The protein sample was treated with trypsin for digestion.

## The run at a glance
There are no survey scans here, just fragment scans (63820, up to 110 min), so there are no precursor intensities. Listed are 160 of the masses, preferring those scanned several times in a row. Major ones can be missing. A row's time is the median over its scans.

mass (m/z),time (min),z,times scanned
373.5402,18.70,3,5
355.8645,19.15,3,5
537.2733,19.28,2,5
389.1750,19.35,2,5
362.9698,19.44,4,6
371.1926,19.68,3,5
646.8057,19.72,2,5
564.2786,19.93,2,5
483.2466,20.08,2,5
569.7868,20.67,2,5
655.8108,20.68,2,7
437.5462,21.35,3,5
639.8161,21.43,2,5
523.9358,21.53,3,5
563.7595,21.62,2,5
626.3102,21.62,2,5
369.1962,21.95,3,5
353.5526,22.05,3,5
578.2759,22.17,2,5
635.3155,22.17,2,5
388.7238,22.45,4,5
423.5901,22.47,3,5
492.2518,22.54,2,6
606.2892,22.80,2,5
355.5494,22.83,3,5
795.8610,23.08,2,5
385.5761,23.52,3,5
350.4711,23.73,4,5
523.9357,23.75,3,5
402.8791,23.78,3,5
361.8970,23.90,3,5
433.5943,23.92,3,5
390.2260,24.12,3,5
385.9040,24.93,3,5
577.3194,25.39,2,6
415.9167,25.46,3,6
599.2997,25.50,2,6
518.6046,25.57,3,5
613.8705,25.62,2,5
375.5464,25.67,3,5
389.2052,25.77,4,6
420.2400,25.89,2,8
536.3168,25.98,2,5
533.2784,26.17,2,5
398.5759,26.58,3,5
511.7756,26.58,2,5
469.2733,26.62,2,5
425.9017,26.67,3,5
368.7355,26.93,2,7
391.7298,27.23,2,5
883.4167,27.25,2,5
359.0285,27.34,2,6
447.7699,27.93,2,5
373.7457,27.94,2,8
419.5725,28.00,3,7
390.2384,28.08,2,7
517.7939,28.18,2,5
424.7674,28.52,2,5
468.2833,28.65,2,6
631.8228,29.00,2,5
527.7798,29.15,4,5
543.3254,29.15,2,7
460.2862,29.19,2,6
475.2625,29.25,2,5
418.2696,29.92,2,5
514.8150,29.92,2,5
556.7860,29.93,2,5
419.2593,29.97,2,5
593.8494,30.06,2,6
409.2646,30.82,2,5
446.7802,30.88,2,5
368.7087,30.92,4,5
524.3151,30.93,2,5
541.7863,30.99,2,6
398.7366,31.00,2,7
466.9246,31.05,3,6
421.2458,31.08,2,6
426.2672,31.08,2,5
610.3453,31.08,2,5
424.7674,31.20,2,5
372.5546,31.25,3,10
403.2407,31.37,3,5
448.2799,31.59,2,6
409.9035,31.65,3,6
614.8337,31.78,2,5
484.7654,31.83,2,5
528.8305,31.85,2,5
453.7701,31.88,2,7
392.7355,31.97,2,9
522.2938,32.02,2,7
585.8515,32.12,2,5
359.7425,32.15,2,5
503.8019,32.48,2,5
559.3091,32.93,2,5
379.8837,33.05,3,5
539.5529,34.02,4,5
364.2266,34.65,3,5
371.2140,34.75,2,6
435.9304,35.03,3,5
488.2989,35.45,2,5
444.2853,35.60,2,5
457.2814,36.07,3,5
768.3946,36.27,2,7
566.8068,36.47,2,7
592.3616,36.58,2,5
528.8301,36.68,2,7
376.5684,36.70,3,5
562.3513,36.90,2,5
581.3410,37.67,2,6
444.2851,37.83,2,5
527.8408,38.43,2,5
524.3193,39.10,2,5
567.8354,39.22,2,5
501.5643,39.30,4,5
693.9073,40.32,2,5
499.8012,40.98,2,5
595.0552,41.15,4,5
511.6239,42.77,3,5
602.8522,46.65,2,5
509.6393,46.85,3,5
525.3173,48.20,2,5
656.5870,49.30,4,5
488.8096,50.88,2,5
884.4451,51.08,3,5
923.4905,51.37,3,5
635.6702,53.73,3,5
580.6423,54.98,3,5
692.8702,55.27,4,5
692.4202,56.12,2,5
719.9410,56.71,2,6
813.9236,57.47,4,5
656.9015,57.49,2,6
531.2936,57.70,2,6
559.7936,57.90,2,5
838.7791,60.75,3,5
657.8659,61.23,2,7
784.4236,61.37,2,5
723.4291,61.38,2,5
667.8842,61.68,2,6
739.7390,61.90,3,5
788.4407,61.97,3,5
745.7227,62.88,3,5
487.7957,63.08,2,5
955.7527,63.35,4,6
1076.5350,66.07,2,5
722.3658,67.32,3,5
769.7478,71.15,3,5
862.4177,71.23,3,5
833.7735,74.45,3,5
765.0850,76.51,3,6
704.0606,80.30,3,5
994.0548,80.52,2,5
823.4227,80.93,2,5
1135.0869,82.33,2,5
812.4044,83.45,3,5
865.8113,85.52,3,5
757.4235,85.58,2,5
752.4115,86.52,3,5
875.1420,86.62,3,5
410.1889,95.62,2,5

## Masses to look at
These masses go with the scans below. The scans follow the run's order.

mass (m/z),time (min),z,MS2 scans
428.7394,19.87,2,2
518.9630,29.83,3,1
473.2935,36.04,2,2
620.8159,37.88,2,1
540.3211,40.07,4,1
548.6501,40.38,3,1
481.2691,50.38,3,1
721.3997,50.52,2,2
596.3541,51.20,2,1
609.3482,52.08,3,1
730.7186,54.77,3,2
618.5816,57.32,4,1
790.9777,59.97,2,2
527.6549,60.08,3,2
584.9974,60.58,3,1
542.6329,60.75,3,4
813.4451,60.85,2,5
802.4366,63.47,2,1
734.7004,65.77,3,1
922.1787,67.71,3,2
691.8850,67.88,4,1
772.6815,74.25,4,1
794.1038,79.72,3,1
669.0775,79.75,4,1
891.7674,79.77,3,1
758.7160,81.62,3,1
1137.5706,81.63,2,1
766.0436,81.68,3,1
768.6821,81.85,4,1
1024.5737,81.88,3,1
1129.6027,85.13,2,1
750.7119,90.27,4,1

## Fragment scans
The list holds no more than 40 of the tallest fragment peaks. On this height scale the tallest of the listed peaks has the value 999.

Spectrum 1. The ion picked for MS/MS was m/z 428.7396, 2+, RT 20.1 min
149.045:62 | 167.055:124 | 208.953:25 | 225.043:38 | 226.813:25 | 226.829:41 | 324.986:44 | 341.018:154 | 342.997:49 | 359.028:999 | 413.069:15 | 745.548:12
Matches: not identified

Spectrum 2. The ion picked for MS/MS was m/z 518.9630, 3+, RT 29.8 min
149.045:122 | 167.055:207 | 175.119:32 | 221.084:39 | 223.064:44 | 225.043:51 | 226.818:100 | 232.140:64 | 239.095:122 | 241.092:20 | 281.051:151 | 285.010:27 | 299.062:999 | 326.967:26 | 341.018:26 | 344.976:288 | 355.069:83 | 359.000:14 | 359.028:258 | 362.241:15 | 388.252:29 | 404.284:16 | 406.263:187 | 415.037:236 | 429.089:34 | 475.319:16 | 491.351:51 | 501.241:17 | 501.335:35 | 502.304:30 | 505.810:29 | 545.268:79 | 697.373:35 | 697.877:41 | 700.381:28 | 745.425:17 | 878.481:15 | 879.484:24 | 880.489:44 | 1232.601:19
Matches: unknown

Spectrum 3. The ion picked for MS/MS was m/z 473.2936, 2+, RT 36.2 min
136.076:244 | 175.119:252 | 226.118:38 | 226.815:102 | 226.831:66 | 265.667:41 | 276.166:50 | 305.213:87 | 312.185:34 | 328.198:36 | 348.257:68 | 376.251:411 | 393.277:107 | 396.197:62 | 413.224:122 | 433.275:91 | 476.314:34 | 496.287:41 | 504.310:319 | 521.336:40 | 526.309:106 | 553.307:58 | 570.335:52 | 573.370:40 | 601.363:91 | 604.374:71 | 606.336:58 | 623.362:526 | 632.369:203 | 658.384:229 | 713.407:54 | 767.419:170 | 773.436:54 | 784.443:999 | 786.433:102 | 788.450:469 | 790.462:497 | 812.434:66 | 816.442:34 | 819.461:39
Matches: {"(tmtpro)-AGPAGIR": 0.75}
Fragment ions: 175.12 y1, 226.12 int(GPA), 305.21 whole tag, 328.20 y3-17, 348.26 a1, 376.25 b1, 433.28 b2, 496.29 y5-17, 553.31 y6-17, 570.34 y6, 573.37 a4, 601.36 b4, 658.38 b5
Looks chimeric with: (tmtpro)-AQQYPLHTR (3+), giving 276.17 y2, 413.22 y3, 504.31 b2, 526.31 y4, 623.36 y5, 632.37 b3

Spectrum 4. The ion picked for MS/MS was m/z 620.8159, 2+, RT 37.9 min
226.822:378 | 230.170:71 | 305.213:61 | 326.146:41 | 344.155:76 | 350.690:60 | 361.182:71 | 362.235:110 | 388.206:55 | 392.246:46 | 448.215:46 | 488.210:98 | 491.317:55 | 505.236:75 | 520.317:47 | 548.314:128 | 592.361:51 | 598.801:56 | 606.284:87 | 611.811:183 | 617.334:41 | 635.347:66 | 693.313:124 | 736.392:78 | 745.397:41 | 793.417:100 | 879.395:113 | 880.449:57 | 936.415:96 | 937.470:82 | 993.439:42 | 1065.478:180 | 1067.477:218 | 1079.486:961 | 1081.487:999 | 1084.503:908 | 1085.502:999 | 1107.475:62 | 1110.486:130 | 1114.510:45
Matches: {"(tmtpro)-GWSTGSGER": 0.99}
Fragment ions: 305.21 whole tag, 344.16 y3-17, 361.18 y3, 362.24 b1, 448.22 y4, 488.21 y5-17, 505.24 y5, 520.32 a2, 548.31 b2, 606.28 y6, 611.81 p-18^2, 617.33 b3-18, 635.35 b3, 693.31 y7, 736.39 b4, 793.42 b5, 879.40 y8, 880.45 b6, 937.47 b7

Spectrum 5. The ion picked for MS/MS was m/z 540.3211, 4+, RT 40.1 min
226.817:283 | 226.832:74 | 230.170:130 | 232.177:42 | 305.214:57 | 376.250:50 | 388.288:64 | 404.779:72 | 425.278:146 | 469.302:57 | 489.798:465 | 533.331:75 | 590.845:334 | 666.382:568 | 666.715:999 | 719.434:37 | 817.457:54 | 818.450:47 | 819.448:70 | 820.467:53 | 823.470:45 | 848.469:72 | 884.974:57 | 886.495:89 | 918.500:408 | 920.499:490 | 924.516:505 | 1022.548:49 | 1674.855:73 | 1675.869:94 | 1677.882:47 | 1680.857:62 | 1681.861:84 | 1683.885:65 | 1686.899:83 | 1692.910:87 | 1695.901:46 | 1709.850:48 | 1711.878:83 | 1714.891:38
Matches: {"(tmtpro)-AK(tmtpro)EQDELK(tmtpro)ER": 0.99}
Fragment ions: 305.21 whole tag, 376.25 b1, 404.78 b2^2, 425.28 y4^2, 469.30 b3^2, 489.80 y5^2, 533.33 b4^2, 590.85 b5^2, 719.43 y3-17

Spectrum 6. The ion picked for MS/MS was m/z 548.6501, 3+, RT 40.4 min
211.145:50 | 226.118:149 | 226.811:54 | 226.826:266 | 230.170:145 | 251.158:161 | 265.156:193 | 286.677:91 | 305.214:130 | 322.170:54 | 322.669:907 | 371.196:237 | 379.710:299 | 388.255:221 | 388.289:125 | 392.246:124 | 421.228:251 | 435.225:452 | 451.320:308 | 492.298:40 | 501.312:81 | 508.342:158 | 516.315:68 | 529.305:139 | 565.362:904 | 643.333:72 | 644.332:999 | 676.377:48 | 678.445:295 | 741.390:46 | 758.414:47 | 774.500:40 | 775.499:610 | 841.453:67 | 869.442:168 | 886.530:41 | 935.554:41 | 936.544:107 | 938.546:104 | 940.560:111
Matches: {"(tmtpro)-SHDPQPLGGK(tmtpro)": 0.99}
Fragment ions: 211.15 int(PL), 226.12 int(PQ), 265.16 b2^2, 305.21 whole tag, 322.67 b3^2, 371.20 b4^2, 388.26 y5^2, 392.25 b1, 435.23 b5^2, 451.32 y1, 492.30 y7-17^2, 501.31 a2, 508.34 y2, 529.31 b2, 565.36 y3, 644.33 b3, 678.45 y4, 741.39 b4, 775.50 y5, 841.45 a5, 869.44 b5, 886.53 y6-17

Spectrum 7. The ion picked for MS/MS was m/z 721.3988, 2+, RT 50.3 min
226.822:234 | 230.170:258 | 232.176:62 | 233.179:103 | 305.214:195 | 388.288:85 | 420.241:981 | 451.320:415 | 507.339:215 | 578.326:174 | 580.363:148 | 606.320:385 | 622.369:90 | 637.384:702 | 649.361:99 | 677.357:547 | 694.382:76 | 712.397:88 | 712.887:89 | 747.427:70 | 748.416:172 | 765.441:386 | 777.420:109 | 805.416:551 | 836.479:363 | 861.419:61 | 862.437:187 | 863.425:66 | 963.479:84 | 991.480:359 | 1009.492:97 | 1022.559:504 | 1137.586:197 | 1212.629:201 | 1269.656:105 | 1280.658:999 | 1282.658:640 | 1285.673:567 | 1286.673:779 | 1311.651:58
Matches: {"(tmtpro)-DWAQGEK(tmtpro)": 0.99}
Fragment ions: 305.21 whole tag, 420.24 b1, 451.32 y1, 578.33 a2, 580.36 y2, 606.32 b2, 637.38 y3, 649.36 a3, 677.36 b3, 712.40 p-18^2, 712.89 p-17^2, 747.43 y4-18, 748.42 y4-17, 765.44 y4, 777.42 a4, 805.42 b4, 836.48 y5, 862.44 b5, 963.48 a6, 991.48 b6, 1022.56 y6

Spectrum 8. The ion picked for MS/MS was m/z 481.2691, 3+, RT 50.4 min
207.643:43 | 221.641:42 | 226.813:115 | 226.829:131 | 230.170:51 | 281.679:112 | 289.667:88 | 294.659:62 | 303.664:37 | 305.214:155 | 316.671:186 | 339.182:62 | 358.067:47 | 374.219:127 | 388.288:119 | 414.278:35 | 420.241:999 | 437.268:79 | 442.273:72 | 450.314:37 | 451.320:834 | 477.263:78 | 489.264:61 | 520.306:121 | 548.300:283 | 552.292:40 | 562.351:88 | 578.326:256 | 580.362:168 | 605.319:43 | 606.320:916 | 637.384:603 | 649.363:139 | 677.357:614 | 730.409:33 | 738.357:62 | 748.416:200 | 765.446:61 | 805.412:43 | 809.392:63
Same neutral mass as scan 7, in a different charge state and at about the same time. Recurring here: that scan's b1, b2, b3, b4, y1, y2, y3 and y4.
Matches: {"(tmtpro)-DWAQGEK(tmtpro)": 0.99}
Fragment ions: 281.68 y2-18^2, 305.21 whole tag, 374.22 y4-18^2, 420.24 b1, 451.32 y1, 562.35 y2-18, 578.33 a2, 580.36 y2, 606.32 b2, 637.38 y3, 649.36 a3, 677.36 b3, 748.42 y4-17, 765.45 y4, 805.41 b4

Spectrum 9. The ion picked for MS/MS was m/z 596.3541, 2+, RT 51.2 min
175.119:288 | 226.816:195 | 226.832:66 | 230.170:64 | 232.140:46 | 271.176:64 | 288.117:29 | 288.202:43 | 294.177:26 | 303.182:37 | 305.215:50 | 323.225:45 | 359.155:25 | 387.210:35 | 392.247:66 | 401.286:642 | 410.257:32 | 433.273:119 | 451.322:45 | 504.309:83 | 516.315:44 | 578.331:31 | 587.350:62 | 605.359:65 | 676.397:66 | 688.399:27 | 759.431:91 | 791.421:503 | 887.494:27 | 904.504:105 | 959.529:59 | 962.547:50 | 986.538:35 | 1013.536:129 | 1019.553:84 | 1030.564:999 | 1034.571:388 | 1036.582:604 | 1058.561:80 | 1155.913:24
Matches: {"(tmtpro)-QATADILR": 0.99}
Fragment ions: 175.12 y1, 271.18 y2-17, 288.12 int(TAD), 288.20 y2, 294.18 y5^2, 305.22 whole tag, 359.16 int(ATAD), 401.29 y3, 433.27 b1, 504.31 b2, 516.32 y4, 587.35 y5, 605.36 b3, 676.40 b4, 688.40 y6, 759.43 y7, 791.42 b5, 904.50 b6

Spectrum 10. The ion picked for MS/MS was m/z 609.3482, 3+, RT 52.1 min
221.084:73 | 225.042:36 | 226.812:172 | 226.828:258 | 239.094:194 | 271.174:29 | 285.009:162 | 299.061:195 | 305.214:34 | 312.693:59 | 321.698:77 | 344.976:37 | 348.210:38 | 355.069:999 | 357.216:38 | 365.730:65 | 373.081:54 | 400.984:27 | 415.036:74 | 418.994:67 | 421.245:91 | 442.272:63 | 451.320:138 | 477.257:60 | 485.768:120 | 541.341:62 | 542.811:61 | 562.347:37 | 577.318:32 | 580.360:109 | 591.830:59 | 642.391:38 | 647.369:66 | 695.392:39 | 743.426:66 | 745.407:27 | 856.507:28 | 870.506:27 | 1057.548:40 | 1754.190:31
Matches: {"(tmtpro)-HVTAQELYEK(tmtpro)": 0.99}
Fragment ions: 271.17 b2^2, 305.21 whole tag, 312.69 b3-18^2, 321.70 b3^2, 348.21 b4-18^2, 357.22 b4^2, 421.25 b5^2, 442.27 b1, 451.32 y1, 477.26 b6-17^2, 485.77 b6^2, 541.34 b2, 562.35 y2-18, 580.36 y2, 642.39 b3, 743.43 y3, 856.51 y4

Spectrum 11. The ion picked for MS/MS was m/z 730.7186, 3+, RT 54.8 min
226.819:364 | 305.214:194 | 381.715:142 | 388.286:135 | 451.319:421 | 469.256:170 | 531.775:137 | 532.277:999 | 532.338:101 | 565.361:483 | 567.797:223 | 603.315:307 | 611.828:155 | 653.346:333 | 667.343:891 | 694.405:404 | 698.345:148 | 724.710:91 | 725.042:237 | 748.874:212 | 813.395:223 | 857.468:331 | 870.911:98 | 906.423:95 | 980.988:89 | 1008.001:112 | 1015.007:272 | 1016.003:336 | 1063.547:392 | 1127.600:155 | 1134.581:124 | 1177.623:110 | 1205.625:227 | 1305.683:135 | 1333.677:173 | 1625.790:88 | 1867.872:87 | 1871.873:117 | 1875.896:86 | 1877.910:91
Matches: {"(tmtpro)-WRDSVDAAQYENK(tmtpro)": 0.99}
Fragment ions: 305.21 whole tag, 381.72 b3^2, 451.32 y1, 532.28 b6^2, 565.36 y2, 567.80 b7^2, 603.32 b8^2, 667.34 b9^2, 694.41 y3, 724.71 p-18^3, 725.04 p-17^3, 748.87 b10^2, 813.40 b11^2, 857.47 y4, 1063.55 b6, 1127.60 y7, 1134.58 b7, 1177.62 a8, 1205.63 b8, 1305.68 a9, 1333.68 b9, 1625.79 b11

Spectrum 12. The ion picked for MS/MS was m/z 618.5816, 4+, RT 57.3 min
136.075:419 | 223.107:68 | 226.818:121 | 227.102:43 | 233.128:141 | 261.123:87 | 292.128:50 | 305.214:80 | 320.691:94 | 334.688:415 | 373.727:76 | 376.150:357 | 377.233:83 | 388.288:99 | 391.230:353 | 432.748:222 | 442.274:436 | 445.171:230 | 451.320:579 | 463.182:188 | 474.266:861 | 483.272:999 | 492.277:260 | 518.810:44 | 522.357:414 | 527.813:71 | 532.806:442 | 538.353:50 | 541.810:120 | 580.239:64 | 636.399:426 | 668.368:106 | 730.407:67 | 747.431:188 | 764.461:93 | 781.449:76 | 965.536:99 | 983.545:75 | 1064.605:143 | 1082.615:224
Matches: {"(tmtpro)-HPEITTVPYDSYQNAK(tmtpro)": 0.99}
Fragment ions: 136.08 imm(Y), 227.10 int(PE), 233.13 int(PY-28), 261.12 int(PY), 292.13 int(YQ), 305.21 whole tag, 334.69 b3^2, 376.15 int(PYD), 391.23 b4^2, 432.75 b5-18^2, 442.27 b1, 451.32 y1, 463.18 int(PYDS), 483.27 b6-18^2, 492.28 b6^2, 522.36 y2, 532.81 b7-18^2, 541.81 b7^2, 636.40 y3, 668.37 b3, 747.43 y4-17, 764.46 y4, 781.45 b4, 965.54 b6-18, 983.55 b6, 1064.61 b7-18, 1082.62 b7

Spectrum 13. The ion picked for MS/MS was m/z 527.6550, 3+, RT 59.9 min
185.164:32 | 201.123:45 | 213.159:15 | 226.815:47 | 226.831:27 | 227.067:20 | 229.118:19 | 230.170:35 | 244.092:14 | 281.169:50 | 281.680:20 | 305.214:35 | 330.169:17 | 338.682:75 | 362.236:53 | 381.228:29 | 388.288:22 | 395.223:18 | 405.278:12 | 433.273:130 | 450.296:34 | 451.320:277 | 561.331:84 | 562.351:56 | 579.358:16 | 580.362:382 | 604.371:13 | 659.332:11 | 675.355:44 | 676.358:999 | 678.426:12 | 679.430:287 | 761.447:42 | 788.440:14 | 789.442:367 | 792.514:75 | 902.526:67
Matches: {"(tmtpro)-GAQDIIVEK(tmtpro)": 0.50, "(tmtpro)-GAQDILVEK(tmtpro)": 0.50}
I/L variants: identical fragment masses.
Fragment ions, taking the likeliest candidate: 185.16 int(IV-28), 201.12 int(DI-28), 213.16 int(IV), 229.12 int(DI), 244.09 int(QD), 281.68 y2-18^2, 305.21 whole tag, 362.24 b1, 405.28 a2, 433.27 b2, 451.32 y1, 561.33 b3, 562.35 y2-18, 580.36 y2, 659.33 b4-17, 676.36 b4, 679.43 y3, 761.45 a5, 789.44 b5, 792.51 y4, 902.53 b6

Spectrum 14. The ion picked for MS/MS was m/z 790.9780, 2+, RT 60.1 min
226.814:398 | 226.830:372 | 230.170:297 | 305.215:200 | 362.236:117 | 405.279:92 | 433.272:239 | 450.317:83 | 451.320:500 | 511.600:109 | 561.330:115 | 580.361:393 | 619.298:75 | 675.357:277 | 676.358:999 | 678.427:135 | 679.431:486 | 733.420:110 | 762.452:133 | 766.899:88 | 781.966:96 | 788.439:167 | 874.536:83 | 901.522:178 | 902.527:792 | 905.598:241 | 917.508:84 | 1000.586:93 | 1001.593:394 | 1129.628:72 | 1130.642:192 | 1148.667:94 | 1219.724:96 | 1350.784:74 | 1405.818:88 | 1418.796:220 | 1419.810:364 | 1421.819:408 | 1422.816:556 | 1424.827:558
Matches: {"(tmtpro)-GAQDIIVEK(tmtpro)": 0.50, "(tmtpro)-GAQDILVEK(tmtpro)": 0.50}
I/L variants: identical fragment masses.
Fragment ions, taking the likeliest candidate: 305.22 whole tag, 362.24 b1, 405.28 a2, 433.27 b2, 451.32 y1, 561.33 b3, 580.36 y2, 676.36 b4, 679.43 y3, 781.97 p-18^2, 874.54 a6, 902.53 b6, 905.60 y5, 1001.59 b7, 1130.64 b8, 1219.72 y8

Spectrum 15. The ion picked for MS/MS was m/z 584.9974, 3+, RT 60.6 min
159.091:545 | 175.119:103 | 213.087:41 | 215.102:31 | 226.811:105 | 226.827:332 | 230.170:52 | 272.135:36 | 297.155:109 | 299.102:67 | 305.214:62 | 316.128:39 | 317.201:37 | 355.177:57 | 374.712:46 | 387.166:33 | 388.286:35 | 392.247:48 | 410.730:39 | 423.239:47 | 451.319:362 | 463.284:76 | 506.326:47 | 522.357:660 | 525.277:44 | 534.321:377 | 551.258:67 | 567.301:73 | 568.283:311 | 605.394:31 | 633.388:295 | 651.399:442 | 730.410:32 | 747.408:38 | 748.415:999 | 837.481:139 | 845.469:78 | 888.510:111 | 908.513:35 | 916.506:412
Matches: {"(tmtpro)-SAAVDPAWEAK(tmtpro)": 0.99}
Fragment ions: 159.09 imm(W), 213.09 int(DP), 215.10 int(VD), 305.21 whole tag, 316.13 int(WE), 317.20 y3-18^2, 355.18 int(PAW), 387.17 int(AWE), 392.25 b1, 410.73 y4-17^2, 451.32 y1, 463.28 b2, 506.33 a3, 522.36 y2, 534.32 b3, 605.39 a4, 633.39 b4, 651.40 y3, 730.41 b5-18, 748.42 b5, 837.48 y4, 845.47 b6, 888.51 a7, 908.51 y5, 916.51 b7

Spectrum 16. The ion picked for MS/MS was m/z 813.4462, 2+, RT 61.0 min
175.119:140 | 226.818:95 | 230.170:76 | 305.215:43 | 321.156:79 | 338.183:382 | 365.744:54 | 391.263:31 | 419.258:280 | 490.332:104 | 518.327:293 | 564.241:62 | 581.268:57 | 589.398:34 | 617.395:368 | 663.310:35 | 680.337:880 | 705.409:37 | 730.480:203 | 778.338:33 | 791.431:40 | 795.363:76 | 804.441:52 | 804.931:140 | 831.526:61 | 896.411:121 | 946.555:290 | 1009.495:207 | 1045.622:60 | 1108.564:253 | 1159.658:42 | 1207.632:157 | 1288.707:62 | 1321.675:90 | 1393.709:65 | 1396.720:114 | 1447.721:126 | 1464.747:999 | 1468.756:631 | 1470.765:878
Matches: {"(tmtpro)-NVVITDVNEYR": 0.99}
Fragment ions: 175.12 y1, 305.22 whole tag, 321.16 y2-17, 338.18 y2, 391.26 a1, 419.26 b1, 490.33 a2, 518.33 b2, 564.24 y4-17, 581.27 y4, 589.40 a3, 617.40 b3, 663.31 y5-17, 680.34 y5, 730.48 b4, 778.34 y6-17, 795.36 y6, 804.44 p-18^2, 804.93 p-17^2, 831.53 b5, 896.41 y7, 946.56 b6, 1009.50 y8, 1045.62 b7, 1108.56 y9, 1159.66 b8, 1207.63 y10, 1288.71 b9

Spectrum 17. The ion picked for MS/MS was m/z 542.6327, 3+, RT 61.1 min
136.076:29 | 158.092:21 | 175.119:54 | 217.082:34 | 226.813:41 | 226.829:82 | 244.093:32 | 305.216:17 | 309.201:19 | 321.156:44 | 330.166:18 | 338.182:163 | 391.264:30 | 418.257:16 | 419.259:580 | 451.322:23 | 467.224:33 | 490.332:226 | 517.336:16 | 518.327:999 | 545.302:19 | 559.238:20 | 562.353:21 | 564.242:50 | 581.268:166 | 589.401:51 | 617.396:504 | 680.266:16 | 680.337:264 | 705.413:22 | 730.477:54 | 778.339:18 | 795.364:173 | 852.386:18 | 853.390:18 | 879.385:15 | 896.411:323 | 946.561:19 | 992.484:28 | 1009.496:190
The same neutral mass as scan 16, at another charge and at about the same time. The peaks in common include that scan's b6, y1, y2, y4, y5, y6, y7 and y8.
Matches: {"(tmtpro)-NVVITDVNEYR": 0.99}
Fragment ions: 136.08 imm(Y), 158.09 y1-17, 175.12 y1, 217.08 int(TD), 244.09 int(NE), 305.22 whole tag, 321.16 y2-17, 330.17 int(ITD), 338.18 y2, 391.26 a1, 419.26 b1, 467.22 y3, 490.33 a2, 518.33 b2, 564.24 y4-17, 581.27 y4, 589.40 a3, 617.40 b3, 680.34 y5, 730.48 b4, 778.34 y6-17, 795.36 y6, 879.39 y7-17, 896.41 y7, 946.56 b6, 1009.50 y8

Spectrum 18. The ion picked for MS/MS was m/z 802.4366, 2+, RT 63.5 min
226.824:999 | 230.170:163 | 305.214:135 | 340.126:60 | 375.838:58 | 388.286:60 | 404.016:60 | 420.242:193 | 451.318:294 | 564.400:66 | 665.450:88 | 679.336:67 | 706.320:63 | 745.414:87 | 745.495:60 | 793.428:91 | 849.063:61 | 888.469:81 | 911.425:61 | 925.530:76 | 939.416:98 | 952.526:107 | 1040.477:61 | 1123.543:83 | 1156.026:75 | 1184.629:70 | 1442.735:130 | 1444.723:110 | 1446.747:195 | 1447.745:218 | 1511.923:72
Matches: {"(tmtpro)-DQMMETLK(tmtpro)": 0.99}
Fragment ions: 305.21 whole tag, 420.24 b1, 451.32 y1, 564.40 y2, 665.45 y3, 679.34 b3, 793.43 p-18^2, 911.43 a5, 925.53 y5, 939.42 b5, 1040.48 b6, 1184.63 y7

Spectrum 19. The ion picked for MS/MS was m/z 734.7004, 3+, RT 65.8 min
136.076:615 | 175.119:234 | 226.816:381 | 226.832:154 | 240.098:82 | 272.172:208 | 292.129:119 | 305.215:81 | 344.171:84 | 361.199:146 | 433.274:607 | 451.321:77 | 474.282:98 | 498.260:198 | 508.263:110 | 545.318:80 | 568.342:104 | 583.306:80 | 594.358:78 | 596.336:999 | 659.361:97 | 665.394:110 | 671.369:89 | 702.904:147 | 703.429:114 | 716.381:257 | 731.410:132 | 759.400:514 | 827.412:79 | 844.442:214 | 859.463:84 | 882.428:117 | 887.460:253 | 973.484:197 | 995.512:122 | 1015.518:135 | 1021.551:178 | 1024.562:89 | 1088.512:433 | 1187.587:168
Matches: {"(tmtpro)-QYYQQVDEQGNALWR": 0.99}
Fragment ions: 136.08 imm(Y), 175.12 y1, 292.13 int(YQ), 305.22 whole tag, 344.17 y2-17, 361.20 y2, 433.27 b1, 474.28 y3, 545.32 y4, 568.34 a2, 596.34 b2, 659.36 y5, 716.38 y6, 731.41 a3, 759.40 b3, 827.41 y7-17, 844.44 y7, 859.46 a4, 887.46 b4, 973.48 y8, 1015.52 b5, 1088.51 y9, 1187.59 y10

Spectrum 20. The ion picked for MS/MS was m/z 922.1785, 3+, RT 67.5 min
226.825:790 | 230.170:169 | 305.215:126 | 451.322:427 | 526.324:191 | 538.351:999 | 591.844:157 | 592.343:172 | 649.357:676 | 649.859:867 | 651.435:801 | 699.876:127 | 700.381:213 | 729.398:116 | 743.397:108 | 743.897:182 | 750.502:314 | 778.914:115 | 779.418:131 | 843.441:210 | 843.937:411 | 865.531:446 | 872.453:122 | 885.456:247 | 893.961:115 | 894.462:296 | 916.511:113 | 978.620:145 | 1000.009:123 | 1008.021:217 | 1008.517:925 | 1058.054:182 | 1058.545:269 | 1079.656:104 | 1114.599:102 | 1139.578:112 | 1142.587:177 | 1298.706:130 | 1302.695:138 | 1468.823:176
Matches: {"(tmtpro)-EK(tmtpro)GQMN(deam)TSAETIDVLSK(tmtpro)": 0.98}
Fragment ions: 305.22 whole tag, 451.32 y1, 526.32 b4^2, 538.35 y2, 591.84 b5^2, 592.34 b5^2+i, 649.36 b6^2, 649.86 b6^2+i, 651.44 y3, 699.88 b7^2, 700.38 b7^2+i, 743.40 b8^2, 743.90 b8^2+i, 750.50 y4, 778.91 b9^2, 779.42 b9^2+i, 843.44 b10^2, 843.94 b10^2+i, 865.53 y5, 885.46 b11-17^2, 893.96 b11^2, 916.51 p-17^3, 978.62 y6, 1008.02 b13^2, 1079.66 y7

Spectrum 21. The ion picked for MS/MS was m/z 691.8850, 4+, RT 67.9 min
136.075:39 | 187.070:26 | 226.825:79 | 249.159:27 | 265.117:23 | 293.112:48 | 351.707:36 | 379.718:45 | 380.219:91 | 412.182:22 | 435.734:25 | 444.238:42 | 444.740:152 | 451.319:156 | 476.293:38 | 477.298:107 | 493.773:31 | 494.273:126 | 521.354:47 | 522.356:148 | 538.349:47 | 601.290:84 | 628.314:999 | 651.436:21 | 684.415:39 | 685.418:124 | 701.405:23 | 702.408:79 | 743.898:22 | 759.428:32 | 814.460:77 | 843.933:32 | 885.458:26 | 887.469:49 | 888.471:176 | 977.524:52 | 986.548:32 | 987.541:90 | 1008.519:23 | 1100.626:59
Matches: {"(tmtpro)-EK(tmtpro)GQMN(deam)TSAETIDVLSK(tmtpro)": 0.40, "(tmtpro)-EK(tmtpro)GQ(deam)MNTSAETIDVLSK(tmtpro)": 0.15}
The peaks do not settle the modification site.
Fragment ions, taking the likeliest candidate: 451.32 y1, 538.35 y2, 651.44 y3, 885.46 b11-17^2

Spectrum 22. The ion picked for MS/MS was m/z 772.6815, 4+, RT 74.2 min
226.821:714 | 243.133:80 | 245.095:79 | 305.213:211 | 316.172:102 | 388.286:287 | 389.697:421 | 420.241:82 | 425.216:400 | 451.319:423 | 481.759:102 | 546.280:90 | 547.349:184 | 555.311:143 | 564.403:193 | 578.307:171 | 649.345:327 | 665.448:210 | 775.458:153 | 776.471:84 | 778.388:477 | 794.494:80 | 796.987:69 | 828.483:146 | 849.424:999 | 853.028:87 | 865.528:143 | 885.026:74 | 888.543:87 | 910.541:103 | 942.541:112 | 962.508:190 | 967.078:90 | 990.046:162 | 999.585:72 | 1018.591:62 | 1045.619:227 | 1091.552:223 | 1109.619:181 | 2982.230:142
Matches: {"(tmtpro)-DASAEAIEIDLNK(tmtpro)PM(ox)AETLK(tmtpro)": 0.99}
Fragment ions: 243.13 int(IE), 245.10 int(PM(ox)), 305.21 whole tag, 420.24 b1, 451.32 y1, 547.35 int(NK(tmtpro)), 555.31 y7^2, 564.40 y2, 578.31 b3, 649.35 b4, 665.45 y3, 775.46 int(DLNK(tmtpro)), 778.39 b5, 794.49 y4, 828.48 y9^2, 849.42 b6, 853.03 y10-64^2, 865.53 y5, 885.03 y10^2, 910.54 y11-64^2, 942.54 y11^2, 962.51 b7, 990.05 b13^2, 1045.62 y7-64, 1091.55 b8, 1109.62 y7

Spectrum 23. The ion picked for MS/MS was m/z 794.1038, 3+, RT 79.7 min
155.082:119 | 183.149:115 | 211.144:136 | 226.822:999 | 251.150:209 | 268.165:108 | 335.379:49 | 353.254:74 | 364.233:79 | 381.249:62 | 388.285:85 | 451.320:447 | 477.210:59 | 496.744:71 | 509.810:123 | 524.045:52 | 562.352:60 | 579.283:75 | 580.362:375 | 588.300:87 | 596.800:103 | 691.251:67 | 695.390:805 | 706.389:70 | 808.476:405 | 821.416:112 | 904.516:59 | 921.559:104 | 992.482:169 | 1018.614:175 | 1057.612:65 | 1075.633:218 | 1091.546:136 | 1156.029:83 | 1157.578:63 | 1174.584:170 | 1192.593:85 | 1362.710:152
Matches: {"LHIGDGLDNGVTIGPLIDEK(tmtpro)": 0.99}
Fragment ions: 155.08 int(GP), 183.15 int(PL-28), 211.14 int(PL), 251.15 b2, 268.17 int(IGP), 364.23 b3, 381.25 int(IGPL), 451.32 y1, 496.74 b10^2, 509.81 y6^2, 562.35 y2-18, 580.36 y2, 596.80 b12^2, 695.39 y3, 706.39 b7, 808.48 y4, 821.42 b8, 921.56 y5, 992.48 b10, 1018.61 y6, 1057.61 y7-18, 1075.63 y7, 1091.55 b11, 1174.58 b12-18, 1192.59 b12, 1362.71 b14

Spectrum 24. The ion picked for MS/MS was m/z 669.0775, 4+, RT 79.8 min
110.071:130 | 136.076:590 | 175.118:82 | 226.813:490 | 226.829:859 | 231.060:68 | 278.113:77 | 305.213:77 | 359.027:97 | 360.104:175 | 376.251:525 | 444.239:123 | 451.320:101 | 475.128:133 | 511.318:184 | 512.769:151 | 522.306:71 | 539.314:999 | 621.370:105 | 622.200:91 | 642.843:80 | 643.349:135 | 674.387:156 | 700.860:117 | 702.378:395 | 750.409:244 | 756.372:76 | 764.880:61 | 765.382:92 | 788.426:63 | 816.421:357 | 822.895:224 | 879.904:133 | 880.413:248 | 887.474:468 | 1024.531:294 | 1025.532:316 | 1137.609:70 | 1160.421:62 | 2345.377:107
Matches: {"(tmtpro)-AYYNVDDEDFIHHEVSLFR": 0.99}
Fragment ions: 110.07 imm(H), 136.08 imm(Y), 175.12 y1, 231.06 int(DD), 278.11 int(YN), 305.21 whole tag, 360.10 int(DDE), 376.25 b1, 444.24 y7^2, 475.13 int(DDED), 511.32 a2, 512.77 y8^2, 522.31 y4, 539.31 b2, 621.37 y5, 642.84 y10^2, 674.39 a3, 702.38 b3, 750.41 y6, 756.37 y12-17^2, 764.88 y12^2, 765.38 y12^2+i, 788.43 a4, 816.42 b4, 879.90 y14^2, 880.41 y14^2+i, 887.47 y7, 1024.53 y8, 1025.53 y8+i, 1137.61 y9

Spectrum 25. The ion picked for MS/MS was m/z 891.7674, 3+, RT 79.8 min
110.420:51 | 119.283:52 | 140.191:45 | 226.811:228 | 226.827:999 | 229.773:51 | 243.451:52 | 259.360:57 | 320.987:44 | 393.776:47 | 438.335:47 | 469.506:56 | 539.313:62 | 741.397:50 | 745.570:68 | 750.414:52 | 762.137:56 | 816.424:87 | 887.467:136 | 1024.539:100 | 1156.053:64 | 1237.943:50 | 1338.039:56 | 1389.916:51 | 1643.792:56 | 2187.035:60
Same neutral mass as scan 24, in a different charge state and at about the same time. Recurring here: that scan's b2, b4, y6, y7 and y8.
Matches: {"(tmtpro)-AYYNVDDEDFIHHEVSLFR": 0.90}
Fragment ions: 539.31 b2, 750.41 y6, 816.42 b4, 887.47 y7, 1024.54 y8, 1643.79 y13

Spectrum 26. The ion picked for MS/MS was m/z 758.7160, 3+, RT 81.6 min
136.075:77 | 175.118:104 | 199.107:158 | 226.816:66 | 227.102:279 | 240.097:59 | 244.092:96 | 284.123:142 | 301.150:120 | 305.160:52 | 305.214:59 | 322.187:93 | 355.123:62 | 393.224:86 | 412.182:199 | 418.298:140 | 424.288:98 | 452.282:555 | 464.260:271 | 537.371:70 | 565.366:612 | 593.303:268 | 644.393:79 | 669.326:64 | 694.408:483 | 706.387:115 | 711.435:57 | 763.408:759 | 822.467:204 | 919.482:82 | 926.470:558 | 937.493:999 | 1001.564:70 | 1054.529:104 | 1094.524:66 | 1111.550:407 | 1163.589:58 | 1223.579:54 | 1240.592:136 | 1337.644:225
Matches: {"(tmtpro)-FIEQDPEGQYGLEAAFR": 0.99}
Fragment ions: 136.08 imm(Y), 175.12 y1, 199.11 int(PE-28), 227.10 int(PE), 244.09 int(QD), 284.12 int(PEG), 305.16 y2-17, 305.21 whole tag, 322.19 y2, 393.22 y3, 412.18 int(PEGQ), 424.29 a1, 452.28 b1, 464.26 y4, 537.37 a2, 565.37 b2, 593.30 y5, 669.33 y12^2, 694.41 b3, 706.39 y6, 763.41 y7, 822.47 b4, 919.48 b5-18, 926.47 y8, 937.49 b5, 1054.53 y9, 1094.52 y10-17, 1111.55 y10, 1163.59 b7, 1240.59 y11, 1337.64 y12

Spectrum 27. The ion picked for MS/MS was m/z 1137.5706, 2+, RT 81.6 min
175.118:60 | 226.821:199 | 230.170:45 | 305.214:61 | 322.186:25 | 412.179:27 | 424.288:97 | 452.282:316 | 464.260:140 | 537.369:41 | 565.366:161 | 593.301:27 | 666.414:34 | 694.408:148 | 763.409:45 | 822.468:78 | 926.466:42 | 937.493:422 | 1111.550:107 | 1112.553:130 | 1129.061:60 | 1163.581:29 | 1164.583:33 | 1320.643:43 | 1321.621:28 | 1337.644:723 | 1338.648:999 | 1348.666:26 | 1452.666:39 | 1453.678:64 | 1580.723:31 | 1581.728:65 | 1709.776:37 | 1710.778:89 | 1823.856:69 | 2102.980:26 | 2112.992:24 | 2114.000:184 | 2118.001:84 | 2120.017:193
Same neutral mass as scan 26, at another charge and at about the same time. The peaks in common include scan 26's y1, y2, y4, y5, y7, y8, y10 and y12.
Matches: {"(tmtpro)-FIEQDPEGQYGLEAAFR": 0.99}
Fragment ions: 175.12 y1, 305.21 whole tag, 322.19 y2, 412.18 int(PEGQ), 424.29 a1, 452.28 b1, 464.26 y4, 537.37 a2, 565.37 b2, 593.30 y5, 666.41 a3, 694.41 b3, 763.41 y7, 822.47 b4, 926.47 y8, 937.49 b5, 1111.55 y10, 1112.55 y10+i, 1129.06 p-17^2, 1163.58 b7, 1164.58 b7+i, 1337.64 y12, 1338.65 y12+i, 1348.67 b9, 1452.67 y13, 1453.68 y13+i, 1580.72 y14, 1709.78 y15

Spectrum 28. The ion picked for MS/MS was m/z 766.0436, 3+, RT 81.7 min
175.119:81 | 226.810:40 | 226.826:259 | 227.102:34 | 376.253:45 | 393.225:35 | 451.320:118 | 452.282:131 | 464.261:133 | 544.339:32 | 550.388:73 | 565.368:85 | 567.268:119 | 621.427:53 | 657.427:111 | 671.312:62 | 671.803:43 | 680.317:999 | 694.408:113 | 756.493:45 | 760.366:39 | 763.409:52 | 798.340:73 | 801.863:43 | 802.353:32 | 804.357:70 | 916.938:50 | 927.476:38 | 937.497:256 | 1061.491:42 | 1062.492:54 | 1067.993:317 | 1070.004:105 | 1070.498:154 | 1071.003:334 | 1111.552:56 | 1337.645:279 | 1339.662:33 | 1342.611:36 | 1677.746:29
Against scan 27, this peptide measures about 21.98 Da heavier. Recurring here: that scan's b1, b2, b3, b5, y1, y4, y7 and y10.
Matches: {"(tmtpro)-FIEQDPEGQYGLEAAFR + a sodium ion in place of a proton (+21.982 Da) (site open)": 0.90}
Fragment ions: 175.12 y1, 393.23 y3, 452.28 b1, 464.26 y4, 565.37 b2, 671.31 y12-18^2, 671.80 y12-17^2, 680.32 y12^2, 694.41 b3, 760.37 p-17^3, 763.41 y7, 801.86 y14^2, 937.50 b5, 1111.55 y10, 1342.61 y12-17

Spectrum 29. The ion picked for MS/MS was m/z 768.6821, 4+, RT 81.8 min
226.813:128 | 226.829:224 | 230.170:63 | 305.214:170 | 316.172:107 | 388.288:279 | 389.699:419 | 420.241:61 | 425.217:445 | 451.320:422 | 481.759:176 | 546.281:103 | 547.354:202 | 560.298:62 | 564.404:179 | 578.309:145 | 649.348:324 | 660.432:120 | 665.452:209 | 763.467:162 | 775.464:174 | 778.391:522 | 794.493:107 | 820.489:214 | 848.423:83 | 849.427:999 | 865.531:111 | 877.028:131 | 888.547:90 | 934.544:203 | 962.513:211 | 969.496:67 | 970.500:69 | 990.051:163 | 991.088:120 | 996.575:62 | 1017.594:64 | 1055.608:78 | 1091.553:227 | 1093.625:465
Compared with scan 22, the neutral mass is about 16.00 Da lighter. Shared peaks include scan 22's b7, b8, b13^2, y1, y2, y3, y4 and y5. Moved by the same mass, divided by the ion's charge: scan 22's y7 to 1093.63, y9^2 to 820.49, y10^2 to 877.03, y11^2 to 934.54.
Matches: {"(tmtpro)-DASAEAIEIDLNK(tmtpro)PMAETLK(tmtpro)": 0.99}
Fragment ions: 305.21 whole tag, 420.24 b1, 451.32 y1, 547.35 int(NK(tmtpro)), 560.30 b3-18, 564.40 y2, 578.31 b3, 649.35 b4, 660.43 int(LNK(tmtpro)), 665.45 y3, 763.47 y8^2, 775.46 int(DLNK(tmtpro)), 778.39 b5, 794.49 y4, 820.49 y9^2, 849.43 b6, 865.53 y5, 877.03 y10^2, 934.54 y11^2, 962.51 b7, 990.05 b13^2, 991.09 y12^2, 996.58 y6, 1055.61 y13^2, 1091.55 b8, 1093.63 y7

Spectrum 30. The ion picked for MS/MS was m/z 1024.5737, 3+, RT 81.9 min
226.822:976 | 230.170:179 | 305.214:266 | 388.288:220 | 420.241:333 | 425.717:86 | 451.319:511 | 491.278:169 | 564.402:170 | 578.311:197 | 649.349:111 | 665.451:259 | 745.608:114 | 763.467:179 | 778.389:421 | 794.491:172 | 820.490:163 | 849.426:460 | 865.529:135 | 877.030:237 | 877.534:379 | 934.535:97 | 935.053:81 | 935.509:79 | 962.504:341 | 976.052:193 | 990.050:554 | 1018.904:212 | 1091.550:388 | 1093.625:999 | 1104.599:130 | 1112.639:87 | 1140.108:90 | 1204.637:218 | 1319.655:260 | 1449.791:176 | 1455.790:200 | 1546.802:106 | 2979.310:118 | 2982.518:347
Same neutral mass as scan 29, at another charge and at about the same time. Recurring here: that scan's y3, y4, y5, y7, y8^2, y9^2, y10^2 and y11^2.
Matches: {"(tmtpro)-DASAEAIEIDLNK(tmtpro)PMAETLK(tmtpro)": 0.99}
Fragment ions: 305.21 whole tag, 420.24 b1, 451.32 y1, 491.28 b2, 564.40 y2, 578.31 b3, 649.35 b4, 665.45 y3, 763.47 y8^2, 778.39 b5, 794.49 y4, 820.49 y9^2, 849.43 b6, 865.53 y5, 877.03 y10^2, 877.53 y10^2+i, 934.54 y11^2, 962.50 b7, 990.05 b13^2, 1018.90 p-17^3, 1091.55 b8, 1093.63 y7, 1204.64 b9, 1319.66 b10, 1546.80 b12

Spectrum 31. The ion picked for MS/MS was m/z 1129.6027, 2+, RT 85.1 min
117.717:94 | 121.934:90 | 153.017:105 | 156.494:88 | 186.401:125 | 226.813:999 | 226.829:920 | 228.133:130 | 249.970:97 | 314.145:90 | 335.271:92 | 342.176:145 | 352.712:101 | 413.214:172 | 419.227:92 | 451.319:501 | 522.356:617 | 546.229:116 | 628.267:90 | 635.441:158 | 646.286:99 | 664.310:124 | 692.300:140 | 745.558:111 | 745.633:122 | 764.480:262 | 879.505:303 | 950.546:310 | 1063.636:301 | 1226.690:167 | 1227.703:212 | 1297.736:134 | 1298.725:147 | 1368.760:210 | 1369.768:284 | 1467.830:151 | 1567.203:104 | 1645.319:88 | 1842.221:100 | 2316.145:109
Matches: {"VQNASYQVAAYLADEIAK(tmtpro)": 0.99}
Fragment ions: 228.13 b2, 314.15 int(QNA), 342.18 b3, 413.21 b4, 419.23 int(AAYL), 451.32 y1, 522.36 y2, 635.44 y3, 646.29 b6-17, 764.48 y4, 879.51 y5, 950.55 y6, 1063.64 y7, 1226.69 y8, 1227.70 y8+i, 1297.74 y9, 1368.76 y10, 1369.77 y10+i, 1467.83 y11

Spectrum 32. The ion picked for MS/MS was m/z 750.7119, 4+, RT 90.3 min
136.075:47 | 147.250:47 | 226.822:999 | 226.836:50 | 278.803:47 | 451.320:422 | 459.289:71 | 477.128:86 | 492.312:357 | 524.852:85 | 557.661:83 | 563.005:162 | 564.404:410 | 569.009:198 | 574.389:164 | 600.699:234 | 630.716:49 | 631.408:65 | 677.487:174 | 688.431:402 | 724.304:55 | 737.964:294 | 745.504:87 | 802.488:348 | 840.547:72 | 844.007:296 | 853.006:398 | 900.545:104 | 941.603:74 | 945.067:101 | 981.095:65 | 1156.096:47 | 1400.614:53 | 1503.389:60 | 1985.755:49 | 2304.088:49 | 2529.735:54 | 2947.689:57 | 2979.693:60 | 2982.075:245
Matches: {"(tmtpro)-K(tmtpro)PTIVNNVETLAAVTYIIK(tmtpro)": 0.99}
Fragment ions: 136.08 imm(Y), 451.32 y1, 524.85 b4^2, 564.40 y2, 574.39 b5^2, 631.41 b6^2, 677.49 y3, 688.43 b7^2, 737.96 b8^2, 802.49 b9^2, 840.55 y4, 844.01 b10-18^2, 853.01 b10^2, 900.55 b11-18^2, 941.60 y5, 945.07 b12^2

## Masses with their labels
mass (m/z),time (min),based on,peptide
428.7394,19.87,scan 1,no label
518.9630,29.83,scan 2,no label
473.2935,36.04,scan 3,(tmtpro)-AGPAGIR (uncertain)
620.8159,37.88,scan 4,(tmtpro)-GWSTGSGER
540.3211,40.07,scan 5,(tmtpro)-AK(tmtpro)EQDELK(tmtpro)ER
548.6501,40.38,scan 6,(tmtpro)-SHDPQPLGGK(tmtpro)
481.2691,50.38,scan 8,(tmtpro)-DWAQGEK(tmtpro)
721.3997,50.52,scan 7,(tmtpro)-DWAQGEK(tmtpro)
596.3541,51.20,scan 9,(tmtpro)-QATADILR
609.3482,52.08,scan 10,(tmtpro)-HVTAQELYEK(tmtpro)
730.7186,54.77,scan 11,(tmtpro)-WRDSVDAAQYENK(tmtpro)
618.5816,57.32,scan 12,(tmtpro)-HPEITTVPYDSYQNAK(tmtpro)
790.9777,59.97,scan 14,(tmtpro)-GAQDIIVEK(tmtpro) (I or L uncertain)
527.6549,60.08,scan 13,(tmtpro)-GAQDIIVEK(tmtpro) (I or L uncertain)
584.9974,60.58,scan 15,(tmtpro)-SAAVDPAWEAK(tmtpro)
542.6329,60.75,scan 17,(tmtpro)-NVVITDVNEYR
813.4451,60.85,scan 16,(tmtpro)-NVVITDVNEYR
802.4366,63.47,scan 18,(tmtpro)-DQMMETLK(tmtpro)
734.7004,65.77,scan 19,(tmtpro)-QYYQQVDEQGNALWR
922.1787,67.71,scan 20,(tmtpro)-EK(tmtpro)GQMN(deam)TSAETIDVLSK(tmtpro)
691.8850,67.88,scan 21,(tmtpro)-EK(tmtpro)GQMN(deam)TSAETIDVLSK(tmtpro) (only a guess)
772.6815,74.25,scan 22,(tmtpro)-DASAEAIEIDLNK(tmtpro)PM(ox)AETLK(tmtpro)
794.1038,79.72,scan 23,LHIGDGLDNGVTIGPLIDEK(tmtpro)
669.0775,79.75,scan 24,(tmtpro)-AYYNVDDEDFIHHEVSLFR
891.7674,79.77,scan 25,(tmtpro)-AYYNVDDEDFIHHEVSLFR
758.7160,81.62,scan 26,(tmtpro)-FIEQDPEGQYGLEAAFR
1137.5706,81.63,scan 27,(tmtpro)-FIEQDPEGQYGLEAAFR
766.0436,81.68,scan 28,(tmtpro)-FIEQDPEGQYGLEAAFR + a sodium ion in place of a proton (+21.982 Da) (site open)
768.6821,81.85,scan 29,(tmtpro)-DASAEAIEIDLNK(tmtpro)PMAETLK(tmtpro)
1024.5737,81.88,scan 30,(tmtpro)-DASAEAIEIDLNK(tmtpro)PMAETLK(tmtpro)
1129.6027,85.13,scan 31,VQNASYQVAAYLADEIAK(tmtpro)
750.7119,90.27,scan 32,(tmtpro)-K(tmtpro)PTIVNNVETLAAVTYIIK(tmtpro)